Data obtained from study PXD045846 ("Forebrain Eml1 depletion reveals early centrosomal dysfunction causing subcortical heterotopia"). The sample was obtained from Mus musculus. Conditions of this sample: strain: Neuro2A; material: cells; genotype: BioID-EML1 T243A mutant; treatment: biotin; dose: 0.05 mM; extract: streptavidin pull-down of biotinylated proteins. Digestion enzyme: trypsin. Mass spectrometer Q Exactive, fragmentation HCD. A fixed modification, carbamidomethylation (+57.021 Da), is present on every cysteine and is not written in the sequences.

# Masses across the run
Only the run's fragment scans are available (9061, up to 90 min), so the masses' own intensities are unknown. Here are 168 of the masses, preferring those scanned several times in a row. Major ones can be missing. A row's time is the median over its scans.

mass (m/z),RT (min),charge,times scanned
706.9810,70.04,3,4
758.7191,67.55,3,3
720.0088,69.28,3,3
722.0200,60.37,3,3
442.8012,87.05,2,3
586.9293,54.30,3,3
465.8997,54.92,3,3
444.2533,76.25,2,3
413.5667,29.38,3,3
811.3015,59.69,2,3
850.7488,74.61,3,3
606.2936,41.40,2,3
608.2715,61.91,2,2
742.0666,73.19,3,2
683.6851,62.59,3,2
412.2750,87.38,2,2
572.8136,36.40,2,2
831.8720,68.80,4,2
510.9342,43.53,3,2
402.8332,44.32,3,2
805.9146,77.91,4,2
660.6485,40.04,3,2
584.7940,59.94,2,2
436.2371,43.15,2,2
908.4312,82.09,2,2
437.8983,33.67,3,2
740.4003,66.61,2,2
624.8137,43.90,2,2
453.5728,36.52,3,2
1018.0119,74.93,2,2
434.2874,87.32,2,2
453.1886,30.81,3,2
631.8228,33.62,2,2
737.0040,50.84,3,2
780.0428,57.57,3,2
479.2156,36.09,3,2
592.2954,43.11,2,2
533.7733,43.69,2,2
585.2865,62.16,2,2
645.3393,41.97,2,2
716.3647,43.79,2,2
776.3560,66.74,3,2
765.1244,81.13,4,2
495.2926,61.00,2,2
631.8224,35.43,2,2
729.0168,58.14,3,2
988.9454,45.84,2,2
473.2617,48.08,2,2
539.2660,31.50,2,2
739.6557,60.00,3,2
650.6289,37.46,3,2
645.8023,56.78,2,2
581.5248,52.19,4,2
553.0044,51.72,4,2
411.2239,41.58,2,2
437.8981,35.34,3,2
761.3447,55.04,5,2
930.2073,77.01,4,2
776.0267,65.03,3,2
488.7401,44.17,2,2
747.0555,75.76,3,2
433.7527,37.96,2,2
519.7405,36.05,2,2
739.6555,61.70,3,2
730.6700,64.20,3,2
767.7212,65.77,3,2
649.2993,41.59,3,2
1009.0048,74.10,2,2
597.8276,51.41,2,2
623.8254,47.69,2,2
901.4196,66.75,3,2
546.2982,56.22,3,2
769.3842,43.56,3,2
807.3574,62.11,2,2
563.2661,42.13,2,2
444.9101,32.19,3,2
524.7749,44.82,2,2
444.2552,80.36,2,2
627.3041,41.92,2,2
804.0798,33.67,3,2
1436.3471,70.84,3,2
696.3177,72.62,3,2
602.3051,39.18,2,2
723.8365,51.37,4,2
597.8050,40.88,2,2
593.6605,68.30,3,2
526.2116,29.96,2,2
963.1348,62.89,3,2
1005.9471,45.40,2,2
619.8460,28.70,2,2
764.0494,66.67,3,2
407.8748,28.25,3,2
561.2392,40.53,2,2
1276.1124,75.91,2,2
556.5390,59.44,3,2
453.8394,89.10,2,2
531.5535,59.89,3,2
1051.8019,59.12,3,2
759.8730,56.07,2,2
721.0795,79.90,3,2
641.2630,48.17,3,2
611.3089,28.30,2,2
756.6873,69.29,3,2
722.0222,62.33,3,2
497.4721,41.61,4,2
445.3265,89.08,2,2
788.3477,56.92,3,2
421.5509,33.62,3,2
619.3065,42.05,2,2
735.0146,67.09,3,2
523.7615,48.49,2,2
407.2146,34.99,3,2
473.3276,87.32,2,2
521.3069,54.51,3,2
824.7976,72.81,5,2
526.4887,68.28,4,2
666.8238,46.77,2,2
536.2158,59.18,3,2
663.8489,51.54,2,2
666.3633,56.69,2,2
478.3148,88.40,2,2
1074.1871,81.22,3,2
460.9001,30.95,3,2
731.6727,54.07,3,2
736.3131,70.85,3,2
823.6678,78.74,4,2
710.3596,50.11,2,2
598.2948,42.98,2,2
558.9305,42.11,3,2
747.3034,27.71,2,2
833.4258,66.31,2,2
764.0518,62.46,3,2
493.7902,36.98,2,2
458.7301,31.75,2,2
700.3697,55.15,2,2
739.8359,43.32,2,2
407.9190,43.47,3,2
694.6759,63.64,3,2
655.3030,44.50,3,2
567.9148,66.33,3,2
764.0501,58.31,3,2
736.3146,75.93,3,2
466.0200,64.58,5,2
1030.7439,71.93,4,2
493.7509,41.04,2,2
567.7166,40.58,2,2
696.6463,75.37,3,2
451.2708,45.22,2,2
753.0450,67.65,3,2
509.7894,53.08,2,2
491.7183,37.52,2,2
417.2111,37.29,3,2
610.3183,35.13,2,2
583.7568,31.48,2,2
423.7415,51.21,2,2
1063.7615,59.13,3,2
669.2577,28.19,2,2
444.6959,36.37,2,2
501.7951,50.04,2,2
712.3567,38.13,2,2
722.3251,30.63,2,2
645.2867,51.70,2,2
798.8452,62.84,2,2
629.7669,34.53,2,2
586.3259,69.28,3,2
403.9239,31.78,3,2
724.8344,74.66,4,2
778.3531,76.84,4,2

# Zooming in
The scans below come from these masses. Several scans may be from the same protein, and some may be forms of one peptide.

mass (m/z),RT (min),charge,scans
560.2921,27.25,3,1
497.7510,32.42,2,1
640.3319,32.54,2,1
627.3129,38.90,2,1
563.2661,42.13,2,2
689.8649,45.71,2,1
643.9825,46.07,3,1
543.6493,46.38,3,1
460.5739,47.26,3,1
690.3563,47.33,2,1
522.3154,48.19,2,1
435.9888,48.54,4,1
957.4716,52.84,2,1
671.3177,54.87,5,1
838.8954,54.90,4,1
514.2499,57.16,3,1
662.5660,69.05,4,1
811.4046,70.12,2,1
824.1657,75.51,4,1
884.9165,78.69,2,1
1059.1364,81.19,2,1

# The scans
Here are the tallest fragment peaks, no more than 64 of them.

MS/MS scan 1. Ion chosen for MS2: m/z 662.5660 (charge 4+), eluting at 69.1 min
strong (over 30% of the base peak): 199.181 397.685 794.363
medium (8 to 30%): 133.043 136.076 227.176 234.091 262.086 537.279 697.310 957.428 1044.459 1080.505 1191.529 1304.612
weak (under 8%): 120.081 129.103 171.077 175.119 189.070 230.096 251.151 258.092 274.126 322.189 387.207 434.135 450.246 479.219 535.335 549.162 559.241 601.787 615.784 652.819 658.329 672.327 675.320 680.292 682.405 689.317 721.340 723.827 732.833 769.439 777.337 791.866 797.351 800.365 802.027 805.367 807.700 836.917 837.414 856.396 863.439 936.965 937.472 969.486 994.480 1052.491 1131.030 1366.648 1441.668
Proposed sequence: LLCTGDDFGKVHLFSYPCSQFR (0.99)
From: Echinoderm microtubule-associated protein-like 1 (Eml1, Q05BC3)
What each peak is:
175.119	y1
322.189	y2
450.246	y3
537.279	y4
697.310	y5
794.363	y6
397.685	y6++
957.428	y7
479.219	y7++
1044.459	y8
1191.529	y9
1304.612	y10
1441.668	y11
721.340	y11++
863.439	y14++
936.965	y15++
994.480	y16++
1080.505	y18++
1131.030	y19++
807.700	y20+++
227.176	b2
387.207	b3
672.327	b12++
777.337	y6-NH3
836.917	b15-H2O++
199.181	a2
230.096	PC-CO internal
234.091	CT-CO internal
251.151	HL internal
258.092	PC internal
262.086	CT internal
434.135	CTGD internal
120.081	Imm-F
133.043	Imm-C(cam)
136.076	Imm-Y
837.414	b15-H2O++ isotope
937.472	y15++ isotope

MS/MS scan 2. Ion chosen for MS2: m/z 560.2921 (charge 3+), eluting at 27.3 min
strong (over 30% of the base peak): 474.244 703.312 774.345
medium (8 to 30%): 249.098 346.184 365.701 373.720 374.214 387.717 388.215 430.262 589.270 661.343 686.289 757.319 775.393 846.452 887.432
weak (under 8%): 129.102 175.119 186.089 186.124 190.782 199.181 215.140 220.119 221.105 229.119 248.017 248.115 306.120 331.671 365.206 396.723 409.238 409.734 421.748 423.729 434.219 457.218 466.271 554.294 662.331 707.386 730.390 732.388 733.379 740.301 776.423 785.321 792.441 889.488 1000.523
Proposed sequence: QHGKVEIIANDQGNR (0.99)
From: Heat shock cognate 71 kDa protein (Hspa8, P63017) (or a close relative)
What each peak is:
175.119	y1
346.184	y3
474.244	y4
589.270	y5
703.312	y6
774.345	y7
887.432	y8
1000.523	y9
707.386	y13++
792.441	b7
396.723	b7++
457.218	y4-NH3
686.289	y6-NH3
757.319	y7-NH3
248.115	b2-H2O
249.098	b2-NH3
306.120	b3-NH3
434.219	b4-NH3
661.343	b6-H2O
662.331	b6-NH3
331.671	b6-NH3++
387.717	b7-H2O++
388.215	b7-NH3++
554.294	p-H2O+++
186.089	AN internal
186.124	GK internal
229.119	VE internal

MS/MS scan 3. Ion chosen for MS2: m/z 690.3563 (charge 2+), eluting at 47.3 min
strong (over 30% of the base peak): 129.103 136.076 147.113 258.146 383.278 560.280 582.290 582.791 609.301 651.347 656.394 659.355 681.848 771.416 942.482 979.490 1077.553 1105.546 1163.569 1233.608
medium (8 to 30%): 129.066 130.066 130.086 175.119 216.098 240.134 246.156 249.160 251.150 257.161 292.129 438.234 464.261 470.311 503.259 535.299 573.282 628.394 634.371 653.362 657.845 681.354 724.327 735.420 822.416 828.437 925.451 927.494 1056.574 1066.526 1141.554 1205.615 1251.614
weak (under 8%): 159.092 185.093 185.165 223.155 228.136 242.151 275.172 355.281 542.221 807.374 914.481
Proposed sequence: RLISWN[+0.9840]GNYQK (0.99)
From: Echinoderm microtubule-associated protein-like 1 (Eml1, Q05BC3)
What each peak is:
147.113	y1
275.172	y2
438.234	y3
609.301	y5
724.327	y6
383.278	b3
470.311	b4
656.394	b5
771.416	b6
828.437	b7
942.482	b8
1105.546	b9
1233.608	b10
129.103	y1-H2O
130.086	y1-NH3
257.161	y2-H2O
258.146	y2-NH3
925.451	b8-NH3
355.281	a3
628.394	a5
914.481	a8
1077.553	a9
1205.615	a10
681.354	p-H2O++
681.848	p-NH3++
292.129	YQ internal
136.076	Imm-Y
159.092	Imm-W

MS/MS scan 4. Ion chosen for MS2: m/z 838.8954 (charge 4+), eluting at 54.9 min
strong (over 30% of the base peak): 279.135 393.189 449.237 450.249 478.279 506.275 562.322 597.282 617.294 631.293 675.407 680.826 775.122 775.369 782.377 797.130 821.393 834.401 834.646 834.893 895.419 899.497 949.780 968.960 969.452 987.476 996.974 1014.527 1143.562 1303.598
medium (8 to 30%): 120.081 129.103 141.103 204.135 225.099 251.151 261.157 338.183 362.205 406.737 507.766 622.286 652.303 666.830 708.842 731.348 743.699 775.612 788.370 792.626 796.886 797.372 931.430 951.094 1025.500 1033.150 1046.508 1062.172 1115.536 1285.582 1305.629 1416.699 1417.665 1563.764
Proposed sequence: APSHIYSGHSSHVTNVDFLCEDSHLISTGGK (0.99)
From: Echinoderm microtubule-associated protein-like 1 (Eml1, Q05BC3)
What each peak is:
204.135	y2
261.157	y3
362.205	y4
449.237	y5
562.322	y6
675.407	y7
406.737	y8++
899.497	y9
450.249	y9++
1014.527	y10
507.766	y10++
1143.562	y11
1303.598	y12
652.303	y12++
1416.699	y13
708.842	y13++
1563.764	y14
782.377	y14++
996.974	y18++
1046.508	y19++
743.699	y20+++
949.780	y26+++
987.476	y27+++
1033.150	y28+++
775.122	y28++++
1062.172	y29+++
393.189	b4
506.275	b5
631.293	b12++
680.826	b13++
731.348	b14++
788.370	b15++
895.419	b17++
597.282	b17+++
968.960	b18++
1025.500	b19++
129.103	y1-H2O
1285.582	y12-H2O
622.286	b12-H2O++
141.103	a2
478.279	a5
834.401	p-H2O++++
834.646	p-NH3++++
225.099	SH internal
251.151	HI internal
338.183	SHI internal
120.081	Imm-F
775.369	y28++++ isotope
834.893	p-NH3++++ isotope

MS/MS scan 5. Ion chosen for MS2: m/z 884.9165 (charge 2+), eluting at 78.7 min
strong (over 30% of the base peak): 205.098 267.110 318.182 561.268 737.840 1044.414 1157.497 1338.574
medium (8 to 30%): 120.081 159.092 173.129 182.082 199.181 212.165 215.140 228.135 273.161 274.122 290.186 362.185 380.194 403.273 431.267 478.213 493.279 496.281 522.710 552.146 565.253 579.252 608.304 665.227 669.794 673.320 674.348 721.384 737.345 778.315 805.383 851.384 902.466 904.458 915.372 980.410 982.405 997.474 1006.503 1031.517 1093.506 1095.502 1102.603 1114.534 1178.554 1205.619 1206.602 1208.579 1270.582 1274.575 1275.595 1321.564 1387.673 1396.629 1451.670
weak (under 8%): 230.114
Proposed sequence: FGIICM[+15.9949]EDLIHEIY (0.99)
From: Large ribosomal subunit protein uL30 (Rpl7, P14148)
What each peak is:
182.082	y1
561.268	y4
674.348	y5
902.466	y7
1031.517	y8
1178.554	y9
1338.574	y10
669.794	y10++
1451.670	y11
205.098	b2
318.182	b3
431.267	b4
982.405	b8
1095.502	b9
1208.579	b10
673.320	b11++
737.840	b12++
1274.575	y10-CH4SO
290.186	a3
403.273	a4
362.185	IHE-H2O internal
380.194	IHE internal
493.279	LIHE internal
552.146	CM[+15.9949]ED internal
120.081	Imm-F

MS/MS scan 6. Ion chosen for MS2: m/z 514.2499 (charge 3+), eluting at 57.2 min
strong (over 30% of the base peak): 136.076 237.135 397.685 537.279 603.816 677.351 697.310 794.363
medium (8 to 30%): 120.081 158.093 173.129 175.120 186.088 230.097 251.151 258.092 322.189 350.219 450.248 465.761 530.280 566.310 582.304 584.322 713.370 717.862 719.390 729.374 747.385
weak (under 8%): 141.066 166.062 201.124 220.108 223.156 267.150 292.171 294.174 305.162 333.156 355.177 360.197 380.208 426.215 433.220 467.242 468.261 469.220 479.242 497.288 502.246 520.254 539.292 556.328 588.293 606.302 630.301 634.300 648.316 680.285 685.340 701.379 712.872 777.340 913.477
Compared with scan 1, the neutral mass is about 1106.51 Da lighter. Shared peaks include that scan's y1, y2, y3, y4, y5, y6 and y6++.
Proposed sequence: VHLFSYPCSQFR (0.99)
From: Echinoderm microtubule-associated protein-like 1 (Eml1, Q05BC3)
What each peak is:
175.120	y1
322.189	y2
450.248	y3
537.279	y4
697.310	y5
794.363	y6
397.685	y6++
237.135	b2
350.219	b3
497.288	b4
584.322	b5
747.385	b6
158.093	y1-NH3
305.162	y2-NH3
433.220	y3-NH3
520.254	y4-NH3
680.285	y5-NH3
777.340	y6-NH3
566.310	b5-H2O
729.374	b6-H2O
556.328	a5
719.390	a6
223.156	HL-CO internal
230.097	PC-CO internal
251.151	HL internal
258.092	PC internal
120.081	Imm-F
136.076	Imm-Y

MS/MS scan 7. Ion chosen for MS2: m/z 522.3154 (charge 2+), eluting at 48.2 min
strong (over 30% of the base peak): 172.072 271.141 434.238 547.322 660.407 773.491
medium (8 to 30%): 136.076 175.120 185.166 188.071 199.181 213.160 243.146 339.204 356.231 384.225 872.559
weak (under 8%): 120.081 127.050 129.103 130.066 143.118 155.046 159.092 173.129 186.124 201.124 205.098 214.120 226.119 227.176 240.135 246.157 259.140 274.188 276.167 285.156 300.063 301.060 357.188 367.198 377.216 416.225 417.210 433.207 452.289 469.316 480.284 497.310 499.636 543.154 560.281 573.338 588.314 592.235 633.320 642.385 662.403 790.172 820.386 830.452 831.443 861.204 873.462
Proposed sequence: GNVILIGTTR (0.99)
From: Echinoderm microtubule-associated protein-like 1 (Eml1, Q05BC3)
What each peak is:
175.120	y1
276.167	y2
377.216	y3
434.238	y4
547.322	y5
660.407	y6
773.491	y7
872.559	y8
172.072	b2
271.141	b3
384.225	b4
497.310	b5
259.140	y2-NH3
416.225	y4-H2O
417.210	y4-NH3
155.046	b2-NH3
367.198	b4-NH3
480.284	b5-NH3
243.146	a3
356.231	a4
469.316	a5
185.166	VI-CO internal
186.124	NV-CO internal
199.181	IL-CO internal
213.160	VI internal
214.120	NV internal
227.176	IL internal

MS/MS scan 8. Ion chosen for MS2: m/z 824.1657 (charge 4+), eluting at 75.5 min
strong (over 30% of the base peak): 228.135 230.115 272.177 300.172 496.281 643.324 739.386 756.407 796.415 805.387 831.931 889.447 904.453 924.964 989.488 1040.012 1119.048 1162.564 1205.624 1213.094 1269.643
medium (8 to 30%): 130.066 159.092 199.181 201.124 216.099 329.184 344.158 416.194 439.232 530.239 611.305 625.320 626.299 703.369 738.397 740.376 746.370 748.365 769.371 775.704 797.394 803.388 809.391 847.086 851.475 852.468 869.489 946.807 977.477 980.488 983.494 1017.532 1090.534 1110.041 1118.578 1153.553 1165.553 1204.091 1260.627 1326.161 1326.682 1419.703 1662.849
Proposed sequence: INTQWLLTSGTTEANAWKSTWVGHDTFTK (0.75)
What each peak is:
496.281	y4
611.305	y5
748.365	y6
805.387	y7
904.453	y8
1090.534	y9
889.447	y15++
924.964	y16++
989.488	y17++
1040.012	y18++
1119.048	y20++
746.370	y20+++
1162.564	y21++
1213.094	y22++
1269.643	y23++
1326.161	y24++
228.135	b2
329.184	b3
643.324	b5
756.407	b6
869.489	b7
980.488	y17-H2O++
1110.041	y20-H2O++
1153.553	y21-H2O++
1204.091	y22-H2O++
1260.627	y23-H2O++
439.232	b4-H2O
625.320	b5-H2O
626.299	b5-NH3
738.397	b6-H2O
739.386	b6-NH3
851.475	b7-H2O
852.468	b7-NH3
216.099	NT internal
230.115	TQ internal
272.177	WL-CO internal
300.172	WL internal
344.158	NTQ internal
416.194	TQW internal
530.239	NTQW internal
159.092	Imm-W

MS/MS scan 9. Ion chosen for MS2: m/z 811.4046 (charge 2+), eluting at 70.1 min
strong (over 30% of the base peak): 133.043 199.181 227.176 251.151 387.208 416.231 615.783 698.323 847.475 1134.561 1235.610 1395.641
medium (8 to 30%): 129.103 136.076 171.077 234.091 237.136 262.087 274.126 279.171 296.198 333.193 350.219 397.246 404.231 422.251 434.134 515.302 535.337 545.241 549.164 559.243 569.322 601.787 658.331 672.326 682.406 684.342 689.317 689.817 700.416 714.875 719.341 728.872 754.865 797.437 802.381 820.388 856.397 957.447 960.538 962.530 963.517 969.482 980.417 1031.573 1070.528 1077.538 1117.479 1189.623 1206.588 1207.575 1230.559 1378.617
Relative to scan 1, the neutral mass is about 1025.44 Da lighter. The peaks in common include that scan's b2, b3 and b12++. Moved by the same mass: scan 1's y10 to 279.171 (y2 here), y11 to 416.231 (y3 here).
Proposed sequence: LLCTGDDFGKVHLF (0.99)
From: Echinoderm microtubule-associated protein-like 1 (Eml1, Q05BC3)
What each peak is:
279.171	y2
416.231	y3
515.302	y4
700.416	y6
1077.538	y9
1134.561	y10
1235.610	y11
1395.641	y12
698.323	y12++
754.865	y13++
227.176	b2
387.208	b3
1206.588	b11
672.326	b12++
728.872	b13++
1378.617	y12-NH3
689.317	y12-H2O++
689.817	y12-NH3++
199.181	a2
234.091	CT-CO internal
237.136	VH internal
251.151	HL internal
262.087	CT internal
333.193	FGK internal
350.219	VHL internal
422.251	GKVH internal
434.134	CTGD internal
133.043	Imm-C(cam)

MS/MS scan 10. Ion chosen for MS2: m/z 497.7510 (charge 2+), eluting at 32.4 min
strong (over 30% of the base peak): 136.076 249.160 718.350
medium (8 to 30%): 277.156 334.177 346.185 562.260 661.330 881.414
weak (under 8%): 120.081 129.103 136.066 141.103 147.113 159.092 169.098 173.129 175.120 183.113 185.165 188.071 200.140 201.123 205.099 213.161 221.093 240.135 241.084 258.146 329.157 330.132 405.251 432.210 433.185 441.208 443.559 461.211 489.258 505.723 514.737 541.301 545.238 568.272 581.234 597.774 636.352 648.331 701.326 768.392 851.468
Proposed sequence: IYGVTDNGR (0.99)
From: Echinoderm microtubule-associated protein-like 1 (Eml1, Q05BC3)
What each peak is:
175.120	y1
346.185	y3
461.211	y4
562.260	y5
661.330	y6
718.350	y7
881.414	y8
441.208	y8++
277.156	b2
334.177	b3
329.157	y3-NH3
545.238	y5-NH3
701.326	y7-NH3
432.210	y8-H2O++
249.160	a2
173.129	VT-CO internal
183.113	VT-H2O internal
201.123	VT internal
221.093	YG internal
240.135	GVT-H2O internal
258.146	GVT internal
136.076	Imm-Y

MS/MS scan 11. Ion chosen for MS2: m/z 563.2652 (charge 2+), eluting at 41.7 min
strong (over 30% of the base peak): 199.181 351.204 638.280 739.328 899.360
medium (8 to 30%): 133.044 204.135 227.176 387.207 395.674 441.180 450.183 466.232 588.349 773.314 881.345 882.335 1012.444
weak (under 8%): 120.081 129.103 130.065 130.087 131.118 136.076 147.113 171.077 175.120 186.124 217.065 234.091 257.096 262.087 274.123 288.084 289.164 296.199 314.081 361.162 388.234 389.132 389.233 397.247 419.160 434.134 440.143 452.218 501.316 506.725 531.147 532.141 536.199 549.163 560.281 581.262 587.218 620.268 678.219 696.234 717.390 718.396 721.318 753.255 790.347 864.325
Against scan 9, this peptide measures about 496.28 Da lighter. The peaks in common include that scan's b2 and b3. Shifted by that mass: that scan's y6 to 204.135 (y2 here), y9 to 581.262 (y5 here), y10 to 638.280 (y6 here), y11 to 739.328 (y7 here), y12 to 899.360 (y8 here).
Proposed sequence: LLCTGDDFGK (0.99)
From: Echinoderm microtubule-associated protein-like 1 (Eml1, Q05BC3)
What each peak is:
147.113	y1
204.135	y2
351.204	y3
466.232	y4
581.262	y5
638.280	y6
739.328	y7
899.360	y8
450.183	y8++
1012.444	y9
506.725	y9++
227.176	b2
387.207	b3
129.103	y1-H2O
130.087	y1-NH3
186.124	y2-H2O
620.268	y6-H2O
721.318	y7-H2O
361.162	y7-H2O++
881.345	y8-H2O
882.335	y8-NH3
441.180	y8-H2O++
199.181	a2
234.091	CT-CO internal
262.087	CT internal
274.123	LC internal
288.084	GDD internal
389.132	TGDD internal
434.134	CTGD internal
120.081	Imm-F
133.044	Imm-C(cam)

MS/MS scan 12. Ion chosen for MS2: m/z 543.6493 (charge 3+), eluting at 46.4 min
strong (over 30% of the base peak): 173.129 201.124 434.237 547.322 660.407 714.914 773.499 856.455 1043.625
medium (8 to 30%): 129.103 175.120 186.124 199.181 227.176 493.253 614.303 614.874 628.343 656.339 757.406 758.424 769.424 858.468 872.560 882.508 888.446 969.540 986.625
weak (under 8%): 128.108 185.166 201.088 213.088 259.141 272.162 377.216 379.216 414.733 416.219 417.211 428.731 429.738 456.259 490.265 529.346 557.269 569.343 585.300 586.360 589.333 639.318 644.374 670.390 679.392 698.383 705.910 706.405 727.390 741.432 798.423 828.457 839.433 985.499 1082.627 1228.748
Compared with scan 7, this peptide measures about 585.31 Da heavier. Recurring here: that scan's y1, y3, y4, y5, y6 and y8. Shifted by that mass: scan 7's b3 to 856.455 (b9 here), b4 to 969.540 (b10 here), b5 to 1082.627 (b11 here).
Proposed sequence: TVAEGKGNVILIGTTR (0.99)
From: Echinoderm microtubule-associated protein-like 1 (Eml1, Q05BC3)
What each peak is:
175.120	y1
377.216	y3
434.237	y4
547.322	y5
660.407	y6
872.560	y8
1043.625	y10
586.360	y11++
1228.748	y12
614.874	y12++
679.392	y13++
714.914	y14++
201.124	b2
272.162	b3
856.455	b9
428.731	b9++
969.540	b10
1082.627	b11
259.141	y2-NH3
417.211	y4-NH3
670.390	y13-H2O++
705.910	y14-H2O++
706.405	y14-NH3++
839.433	b9-NH3
173.129	a2
828.457	a9
186.124	GK internal
199.181	IL-CO internal
201.088	AE internal
227.176	IL internal
Probably mixed in: VPDEDLAGLR (2+, m/z 542.79): y5 529.346, y6 644.374, y8 888.446, y9 985.499

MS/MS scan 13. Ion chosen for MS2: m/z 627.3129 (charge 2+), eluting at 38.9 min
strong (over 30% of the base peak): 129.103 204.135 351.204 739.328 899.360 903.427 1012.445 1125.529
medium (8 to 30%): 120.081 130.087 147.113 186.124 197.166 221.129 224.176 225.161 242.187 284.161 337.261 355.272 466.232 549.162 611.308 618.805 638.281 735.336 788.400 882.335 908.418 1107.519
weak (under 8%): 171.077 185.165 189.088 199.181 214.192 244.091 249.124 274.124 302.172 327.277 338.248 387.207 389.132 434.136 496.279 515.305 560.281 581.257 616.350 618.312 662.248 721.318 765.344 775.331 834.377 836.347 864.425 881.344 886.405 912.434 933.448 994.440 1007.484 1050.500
Relative to scan 11, this peptide measures about 128.10 Da heavier. Shared peaks include scan 11's y2, y3, y4, y5, y6, y7, y8 and y9. Shifted by that mass: that scan's b2 to 355.272 (b3 here), b3 to 515.305 (b4 here).
Proposed sequence: KLLCTGDDFGK (0.99)
From: Echinoderm microtubule-associated protein-like 1 (Eml1, Q05BC3)
What each peak is:
147.113	y1
204.135	y2
351.204	y3
466.232	y4
581.257	y5
638.281	y6
739.328	y7
899.360	y8
1012.445	y9
1125.529	y10
242.187	b2
355.272	b3
515.305	b4
616.350	b5
788.400	b7
903.427	b8
1050.500	b9
1107.519	b10
129.103	y1-H2O
130.087	y1-NH3
186.124	y2-H2O
721.318	y7-H2O
881.344	y8-H2O
882.335	y8-NH3
994.440	y9-H2O
224.176	b2-H2O
225.161	b2-NH3
337.261	b3-H2O
338.248	b3-NH3
886.405	b8-NH3
214.192	a2
327.277	a3
618.312	p-H2O++
618.805	p-NH3++
274.124	LC internal
387.207	LLC internal
389.132	TGDD internal
434.136	CTGD internal
120.081	Imm-F

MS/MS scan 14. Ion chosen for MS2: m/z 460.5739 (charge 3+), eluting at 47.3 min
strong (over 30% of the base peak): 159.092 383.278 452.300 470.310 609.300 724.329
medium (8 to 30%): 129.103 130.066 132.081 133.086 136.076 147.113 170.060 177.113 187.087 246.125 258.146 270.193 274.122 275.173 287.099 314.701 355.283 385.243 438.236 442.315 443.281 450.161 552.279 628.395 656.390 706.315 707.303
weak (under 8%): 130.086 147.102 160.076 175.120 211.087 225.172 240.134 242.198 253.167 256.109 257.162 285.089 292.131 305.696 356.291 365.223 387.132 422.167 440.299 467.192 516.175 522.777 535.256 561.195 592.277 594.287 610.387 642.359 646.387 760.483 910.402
Same neutral mass as scan 3, at another charge and at about the same time. The peaks in common include that scan's b3, b4, b5, y1, y2, y3, y5 and y6.
Proposed sequence: RLISWN[+0.9840]GNYQK (0.99)
From: Echinoderm microtubule-associated protein-like 1 (Eml1, Q05BC3)
What each peak is:
147.113	y1
275.173	y2
438.236	y3
552.279	y4
609.300	y5
724.329	y6
910.402	y7
270.193	b2
383.278	b3
470.310	b4
656.390	b5
129.103	y1-H2O
130.086	y1-NH3
257.162	y2-H2O
258.146	y2-NH3
535.256	y4-NH3
592.277	y5-NH3
707.303	y6-NH3
253.167	b2-NH3
452.300	b4-H2O
242.198	a2
355.283	a3
442.315	a4
628.395	a5
246.125	SW-CO internal
256.109	SW-H2O internal
274.122	SW internal
287.099	N[+0.9840]GN internal
292.131	YQ internal
450.161	N[+0.9840]GNY internal
136.076	Imm-Y
159.092	Imm-W

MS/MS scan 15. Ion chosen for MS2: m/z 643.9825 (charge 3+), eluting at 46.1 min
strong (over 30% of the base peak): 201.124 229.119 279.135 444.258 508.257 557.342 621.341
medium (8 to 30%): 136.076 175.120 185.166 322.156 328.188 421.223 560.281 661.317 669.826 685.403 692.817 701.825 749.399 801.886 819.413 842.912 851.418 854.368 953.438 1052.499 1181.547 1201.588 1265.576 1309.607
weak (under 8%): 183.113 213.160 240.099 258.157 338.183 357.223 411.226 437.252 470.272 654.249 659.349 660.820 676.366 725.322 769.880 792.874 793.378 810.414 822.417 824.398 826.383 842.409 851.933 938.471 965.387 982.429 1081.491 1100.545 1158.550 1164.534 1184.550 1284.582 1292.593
Proposed sequence: DLVTVHTDGNEQLSVM[+15.9949]R (0.85); DLVSIHTDGNEQLSVM[+15.9949]R (0.10)
From: Echinoderm microtubule-associated protein-like 1 (Eml1, Q05BC3)
What each peak is (top candidate):
175.120	y1
322.156	y2
421.223	y3
508.257	y4
621.341	y5
749.399	y6
1164.534	y10
1265.576	y11
701.825	y12++
801.886	y14++
851.418	y15++
229.119	b2
328.188	b3
1052.499	b10
1181.547	b11
1309.607	b12
258.157	y2-CH4SO
357.223	y3-CH4SO
444.258	y4-CH4SO
557.342	y5-CH4SO
685.403	y6-CH4SO
1201.588	y11-CH4SO
669.826	y12-CH4SO++
692.817	y12-H2O++
769.880	y14-CH4SO++
792.874	y14-H2O++
793.378	y14-NH3++
819.413	y15-CH4SO++
842.409	y15-H2O++
842.912	y15-NH3++
411.226	b4-H2O
201.124	a2
185.166	LV-CO internal
213.160	LV internal
338.183	TVH internal
437.252	VTVH internal

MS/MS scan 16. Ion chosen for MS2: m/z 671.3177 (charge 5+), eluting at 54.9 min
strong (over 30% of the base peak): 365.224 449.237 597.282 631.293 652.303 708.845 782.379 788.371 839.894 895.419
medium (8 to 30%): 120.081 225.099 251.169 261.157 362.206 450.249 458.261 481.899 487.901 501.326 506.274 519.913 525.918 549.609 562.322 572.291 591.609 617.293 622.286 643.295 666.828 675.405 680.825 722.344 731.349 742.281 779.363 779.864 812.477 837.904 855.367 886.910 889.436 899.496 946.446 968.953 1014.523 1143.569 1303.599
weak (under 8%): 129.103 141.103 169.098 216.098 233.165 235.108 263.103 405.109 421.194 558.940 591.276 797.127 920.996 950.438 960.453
The same neutral mass as scan 4, in a different charge state and at about the same time. The peaks in common include that scan's y9, y9++, y10, y11, y12, y12++, y13++ and y14++.
Proposed sequence: APSHIYSGHSSHVTNVDFLCEDSHLISTGGK (0.99)
From: Echinoderm microtubule-associated protein-like 1 (Eml1, Q05BC3)
What each peak is:
261.157	y3
362.206	y4
449.237	y5
562.322	y6
675.405	y7
899.496	y9
450.249	y9++
1014.523	y10
1143.569	y11
572.291	y11++
1303.599	y12
652.303	y12++
708.845	y13++
782.379	y14++
839.894	y15++
889.436	y16++
946.446	y17++
169.098	b2
506.274	b5
631.293	b12++
421.194	b12+++
680.825	b13++
731.349	b14++
487.901	b14+++
788.371	b15++
525.918	b15+++
837.904	b16++
558.940	b16+++
895.419	b17++
597.282	b17+++
968.953	b18++
129.103	y1-H2O
643.295	y12-H2O++
622.286	b12-H2O++
722.344	b14-H2O++
779.363	b15-H2O++
779.864	b15-NH3++
886.910	b17-NH3++
141.103	a2
216.098	TN internal
225.099	SH internal
235.108	DF-CO internal
263.103	DF internal
405.109	CED internal
120.081	Imm-F

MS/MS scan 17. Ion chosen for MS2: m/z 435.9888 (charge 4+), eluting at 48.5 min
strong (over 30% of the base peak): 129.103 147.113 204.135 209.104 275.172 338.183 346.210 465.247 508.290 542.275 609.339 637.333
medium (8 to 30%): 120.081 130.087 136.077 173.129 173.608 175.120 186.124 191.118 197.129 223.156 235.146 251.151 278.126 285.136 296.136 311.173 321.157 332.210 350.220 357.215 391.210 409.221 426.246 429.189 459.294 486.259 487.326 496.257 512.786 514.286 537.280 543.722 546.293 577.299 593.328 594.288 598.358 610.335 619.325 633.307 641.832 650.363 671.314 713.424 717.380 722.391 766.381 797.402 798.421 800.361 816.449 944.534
Proposed sequence: AHSIQIM[+15.9949]KVEEIAAGK (0.99)
From: Large ribosomal subunit protein eL20 (Rpl18a, P62717)
What each peak is:
147.113	y1
204.135	y2
275.172	y3
346.210	y4
173.608	y4++
459.294	y5
717.380	y7
816.449	y8
546.293	y10++
209.104	b2
296.136	b3
409.221	b4
537.280	b5
650.363	b6
797.402	b7
512.786	b9++
641.832	b11++
129.103	y1-H2O
130.087	y1-NH3
186.124	y2-H2O
278.126	b3-H2O
391.210	b4-H2O
338.183	HSI internal
357.215	KVE internal
486.259	KVEE internal

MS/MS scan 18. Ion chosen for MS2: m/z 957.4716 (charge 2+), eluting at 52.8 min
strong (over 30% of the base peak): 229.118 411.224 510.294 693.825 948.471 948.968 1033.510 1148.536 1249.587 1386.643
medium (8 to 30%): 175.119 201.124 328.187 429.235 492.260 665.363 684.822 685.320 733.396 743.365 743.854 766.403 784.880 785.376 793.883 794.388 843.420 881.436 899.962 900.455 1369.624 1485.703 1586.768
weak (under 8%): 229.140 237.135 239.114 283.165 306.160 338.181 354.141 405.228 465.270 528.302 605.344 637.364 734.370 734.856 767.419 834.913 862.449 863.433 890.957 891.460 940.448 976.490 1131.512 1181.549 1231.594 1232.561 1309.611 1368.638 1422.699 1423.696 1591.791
Compared with scan 15, this peptide measures about 16.00 Da lighter. The peaks in common include scan 15's b2, b3, b11, b12 and y1. Moved by the same mass: that scan's y2 to 306.160, y3 to 405.228, y4 to 492.260, y5 to 605.344, y6 to 733.396.
Proposed sequence: DLVTVHTDGNEQLSVMR (0.99)
From: Echinoderm microtubule-associated protein-like 1 (Eml1, Q05BC3)
What each peak is:
175.119	y1
306.160	y2
405.228	y3
492.260	y4
605.344	y5
733.396	y6
862.449	y7
976.490	y8
1033.510	y9
1148.536	y10
1249.587	y11
1386.643	y12
693.825	y12++
1485.703	y13
743.365	y13++
1586.768	y14
793.883	y14++
843.420	y15++
899.962	y16++
229.118	b2
328.187	b3
429.235	b4
528.302	b5
665.363	b6
766.403	b7
881.436	b8
1181.549	b11
1309.611	b12
1422.699	b13
1131.512	y10-NH3
1232.561	y11-NH3
1368.638	y12-H2O
1369.624	y12-NH3
684.822	y12-H2O++
784.880	y14-H2O++
785.376	y14-NH3++
834.913	y15-NH3++
890.957	y16-H2O++
411.224	b4-H2O
510.294	b5-H2O
863.433	b8-H2O
201.124	a2
637.364	a6
948.471	p-H2O++
948.968	p-NH3++
237.135	VH internal
239.114	HT internal
338.181	TVH internal
354.141	HTD internal
685.320	y12-H2O++ isotope
794.388	y14++ isotope
891.460	y16-H2O++ isotope

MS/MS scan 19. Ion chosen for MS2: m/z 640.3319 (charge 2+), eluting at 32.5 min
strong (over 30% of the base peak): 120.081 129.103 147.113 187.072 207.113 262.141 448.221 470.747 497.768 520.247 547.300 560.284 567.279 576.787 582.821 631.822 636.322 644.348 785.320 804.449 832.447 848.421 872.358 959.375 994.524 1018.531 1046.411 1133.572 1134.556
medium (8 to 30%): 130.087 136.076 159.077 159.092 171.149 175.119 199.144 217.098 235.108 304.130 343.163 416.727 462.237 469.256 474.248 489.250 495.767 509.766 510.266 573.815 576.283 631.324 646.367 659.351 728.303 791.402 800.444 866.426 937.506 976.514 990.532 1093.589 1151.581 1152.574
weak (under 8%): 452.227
Proposed sequence: DAVGHRPVWDK (0.99)
From: Echinoderm microtubule-associated protein-like 1 (Eml1, Q05BC3)
What each peak is:
147.113	y1
262.141	y2
448.221	y3
644.348	y5
800.444	y6
937.506	y7
469.256	y7++
994.524	y8
497.768	y8++
1093.589	y9
547.300	y9++
582.821	y10++
187.072	b2
343.163	b4
636.322	b6
832.447	b8
416.727	b8++
1018.531	b9
509.766	b9++
567.279	b10++
129.103	y1-H2O
130.087	y1-NH3
976.514	y8-H2O
489.250	y8-NH3++
573.815	y10-H2O++
159.077	a2
804.449	a8
990.532	a9
631.324	p-H2O++
631.822	p-NH3++
159.092	Imm-W

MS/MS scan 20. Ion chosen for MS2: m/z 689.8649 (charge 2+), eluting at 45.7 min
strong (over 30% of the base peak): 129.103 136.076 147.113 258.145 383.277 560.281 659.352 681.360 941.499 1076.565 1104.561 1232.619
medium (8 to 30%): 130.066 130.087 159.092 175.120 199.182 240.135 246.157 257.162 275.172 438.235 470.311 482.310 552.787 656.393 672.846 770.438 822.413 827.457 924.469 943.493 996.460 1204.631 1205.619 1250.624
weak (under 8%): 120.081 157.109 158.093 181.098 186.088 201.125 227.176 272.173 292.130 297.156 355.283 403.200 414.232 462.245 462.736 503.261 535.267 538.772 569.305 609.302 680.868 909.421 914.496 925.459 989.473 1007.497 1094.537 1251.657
Relative to scan 3, the neutral mass is about 0.98 Da lighter. Recurring here: that scan's b3, b4, b5, y1, y2, y3 and y5. Moved by the same mass: that scan's b6 to 770.438, b7 to 827.457, b8 to 941.499, b9 to 1104.561, b10 to 1232.619.
Proposed sequence: RLISWNGNYQK (0.99)
From: Echinoderm microtubule-associated protein-like 1 (Eml1, Q05BC3)
What each peak is:
147.113	y1
275.172	y2
438.235	y3
609.302	y5
909.421	y7
996.460	y8
383.277	b3
470.311	b4
656.393	b5
770.438	b6
827.457	b7
414.232	b7++
941.499	b8
1104.561	b9
552.787	b9++
1232.619	b10
129.103	y1-H2O
130.087	y1-NH3
257.162	y2-H2O
258.145	y2-NH3
1204.631	y10-H2O
924.469	b8-NH3
462.245	b8-H2O++
462.736	b8-NH3++
355.283	a3
1076.565	a9
680.868	p-H2O++
681.360	p-NH3++
199.182	LI-CO internal
201.125	IS internal
227.176	LI internal
292.130	YQ internal
136.076	Imm-Y
159.092	Imm-W

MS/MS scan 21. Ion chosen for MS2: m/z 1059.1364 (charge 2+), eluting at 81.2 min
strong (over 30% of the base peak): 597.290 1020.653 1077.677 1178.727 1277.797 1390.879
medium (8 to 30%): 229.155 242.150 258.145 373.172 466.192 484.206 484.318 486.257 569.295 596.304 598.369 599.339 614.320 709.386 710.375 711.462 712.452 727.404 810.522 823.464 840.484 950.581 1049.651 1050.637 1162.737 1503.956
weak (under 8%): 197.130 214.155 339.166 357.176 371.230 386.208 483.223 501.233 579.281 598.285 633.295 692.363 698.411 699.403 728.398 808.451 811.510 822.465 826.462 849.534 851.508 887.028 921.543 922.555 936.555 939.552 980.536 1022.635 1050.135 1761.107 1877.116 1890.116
Proposed sequence: QLDSGLLLVTGPLVINRVPL (0.99)
From: Large ribosomal subunit protein eL6 (Rpl6, P47911)
What each peak is:
229.155	y2
484.318	y4
598.369	y5
711.462	y6
810.522	y7
1020.653	y9
1077.677	y10
1178.727	y11
1277.797	y12
1390.879	y13
1503.956	y14
1761.107	y17
242.150	b2
357.176	b3
501.233	b5
614.320	b6
727.404	b7
840.484	b8
939.552	b9
339.166	b3-H2O
483.223	b5-H2O
484.206	b5-NH3
596.304	b6-H2O
597.290	b6-NH3
709.386	b7-H2O
710.375	b7-NH3
822.465	b8-H2O
823.464	b8-NH3
921.543	b9-H2O
887.028	b17-NH3++
936.555	b18-NH3++
214.155	a2
699.403	a7
1050.135	p-H2O++
1050.637	p-NH3++
197.130	VP internal
258.145	SGL internal
371.230	SGLL internal
373.172	LDSG internal

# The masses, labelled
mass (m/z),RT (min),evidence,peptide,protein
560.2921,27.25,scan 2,QHGKVEIIANDQGNR,Hspa8 (or a close relative)
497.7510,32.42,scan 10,IYGVTDNGR,Eml1
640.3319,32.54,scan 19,DAVGHRPVWDK,Eml1
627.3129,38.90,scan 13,KLLCTGDDFGK,Eml1
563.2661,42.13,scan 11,LLCTGDDFGK,Eml1
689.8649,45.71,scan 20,RLISWNGNYQK,Eml1
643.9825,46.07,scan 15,DLVTVHTDGNEQLSVM[+15.9949]R,Eml1
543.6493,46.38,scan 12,TVAEGKGNVILIGTTR,Eml1
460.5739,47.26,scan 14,RLISWN[+0.9840]GNYQK,Eml1
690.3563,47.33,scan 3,RLISWN[+0.9840]GNYQK,Eml1
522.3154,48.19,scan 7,GNVILIGTTR,Eml1
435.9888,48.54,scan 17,AHSIQIM[+15.9949]KVEEIAAGK,Rpl18a
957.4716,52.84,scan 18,DLVTVHTDGNEQLSVMR,Eml1
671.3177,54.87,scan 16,APSHIYSGHSSHVTNVDFLCEDSHLISTGGK,Eml1
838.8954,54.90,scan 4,APSHIYSGHSSHVTNVDFLCEDSHLISTGGK,Eml1
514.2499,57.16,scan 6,VHLFSYPCSQFR,Eml1
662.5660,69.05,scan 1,LLCTGDDFGKVHLFSYPCSQFR,Eml1
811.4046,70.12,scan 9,LLCTGDDFGKVHLF,Eml1
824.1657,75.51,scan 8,INTQWLLTSGTTEANAWKSTWVGHDTFTK (uncertain),-
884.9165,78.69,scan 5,FGIICM[+15.9949]EDLIHEIY,Rpl7
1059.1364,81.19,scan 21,QLDSGLLLVTGPLVINRVPL,Rpl6

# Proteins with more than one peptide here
- Scans 1, 3, 4, 6, 7, 9, 10, 11, 12, 13, 14, 15, 16, 18, 19 and 20: 12 peptides of Echinoderm microtubule-associated protein-like 1 (Eml1, Q05BC3). These scans cover residues 482-492, 507-522, 570-580, 616-632, 651-659 and 751-804 of its 814 residues.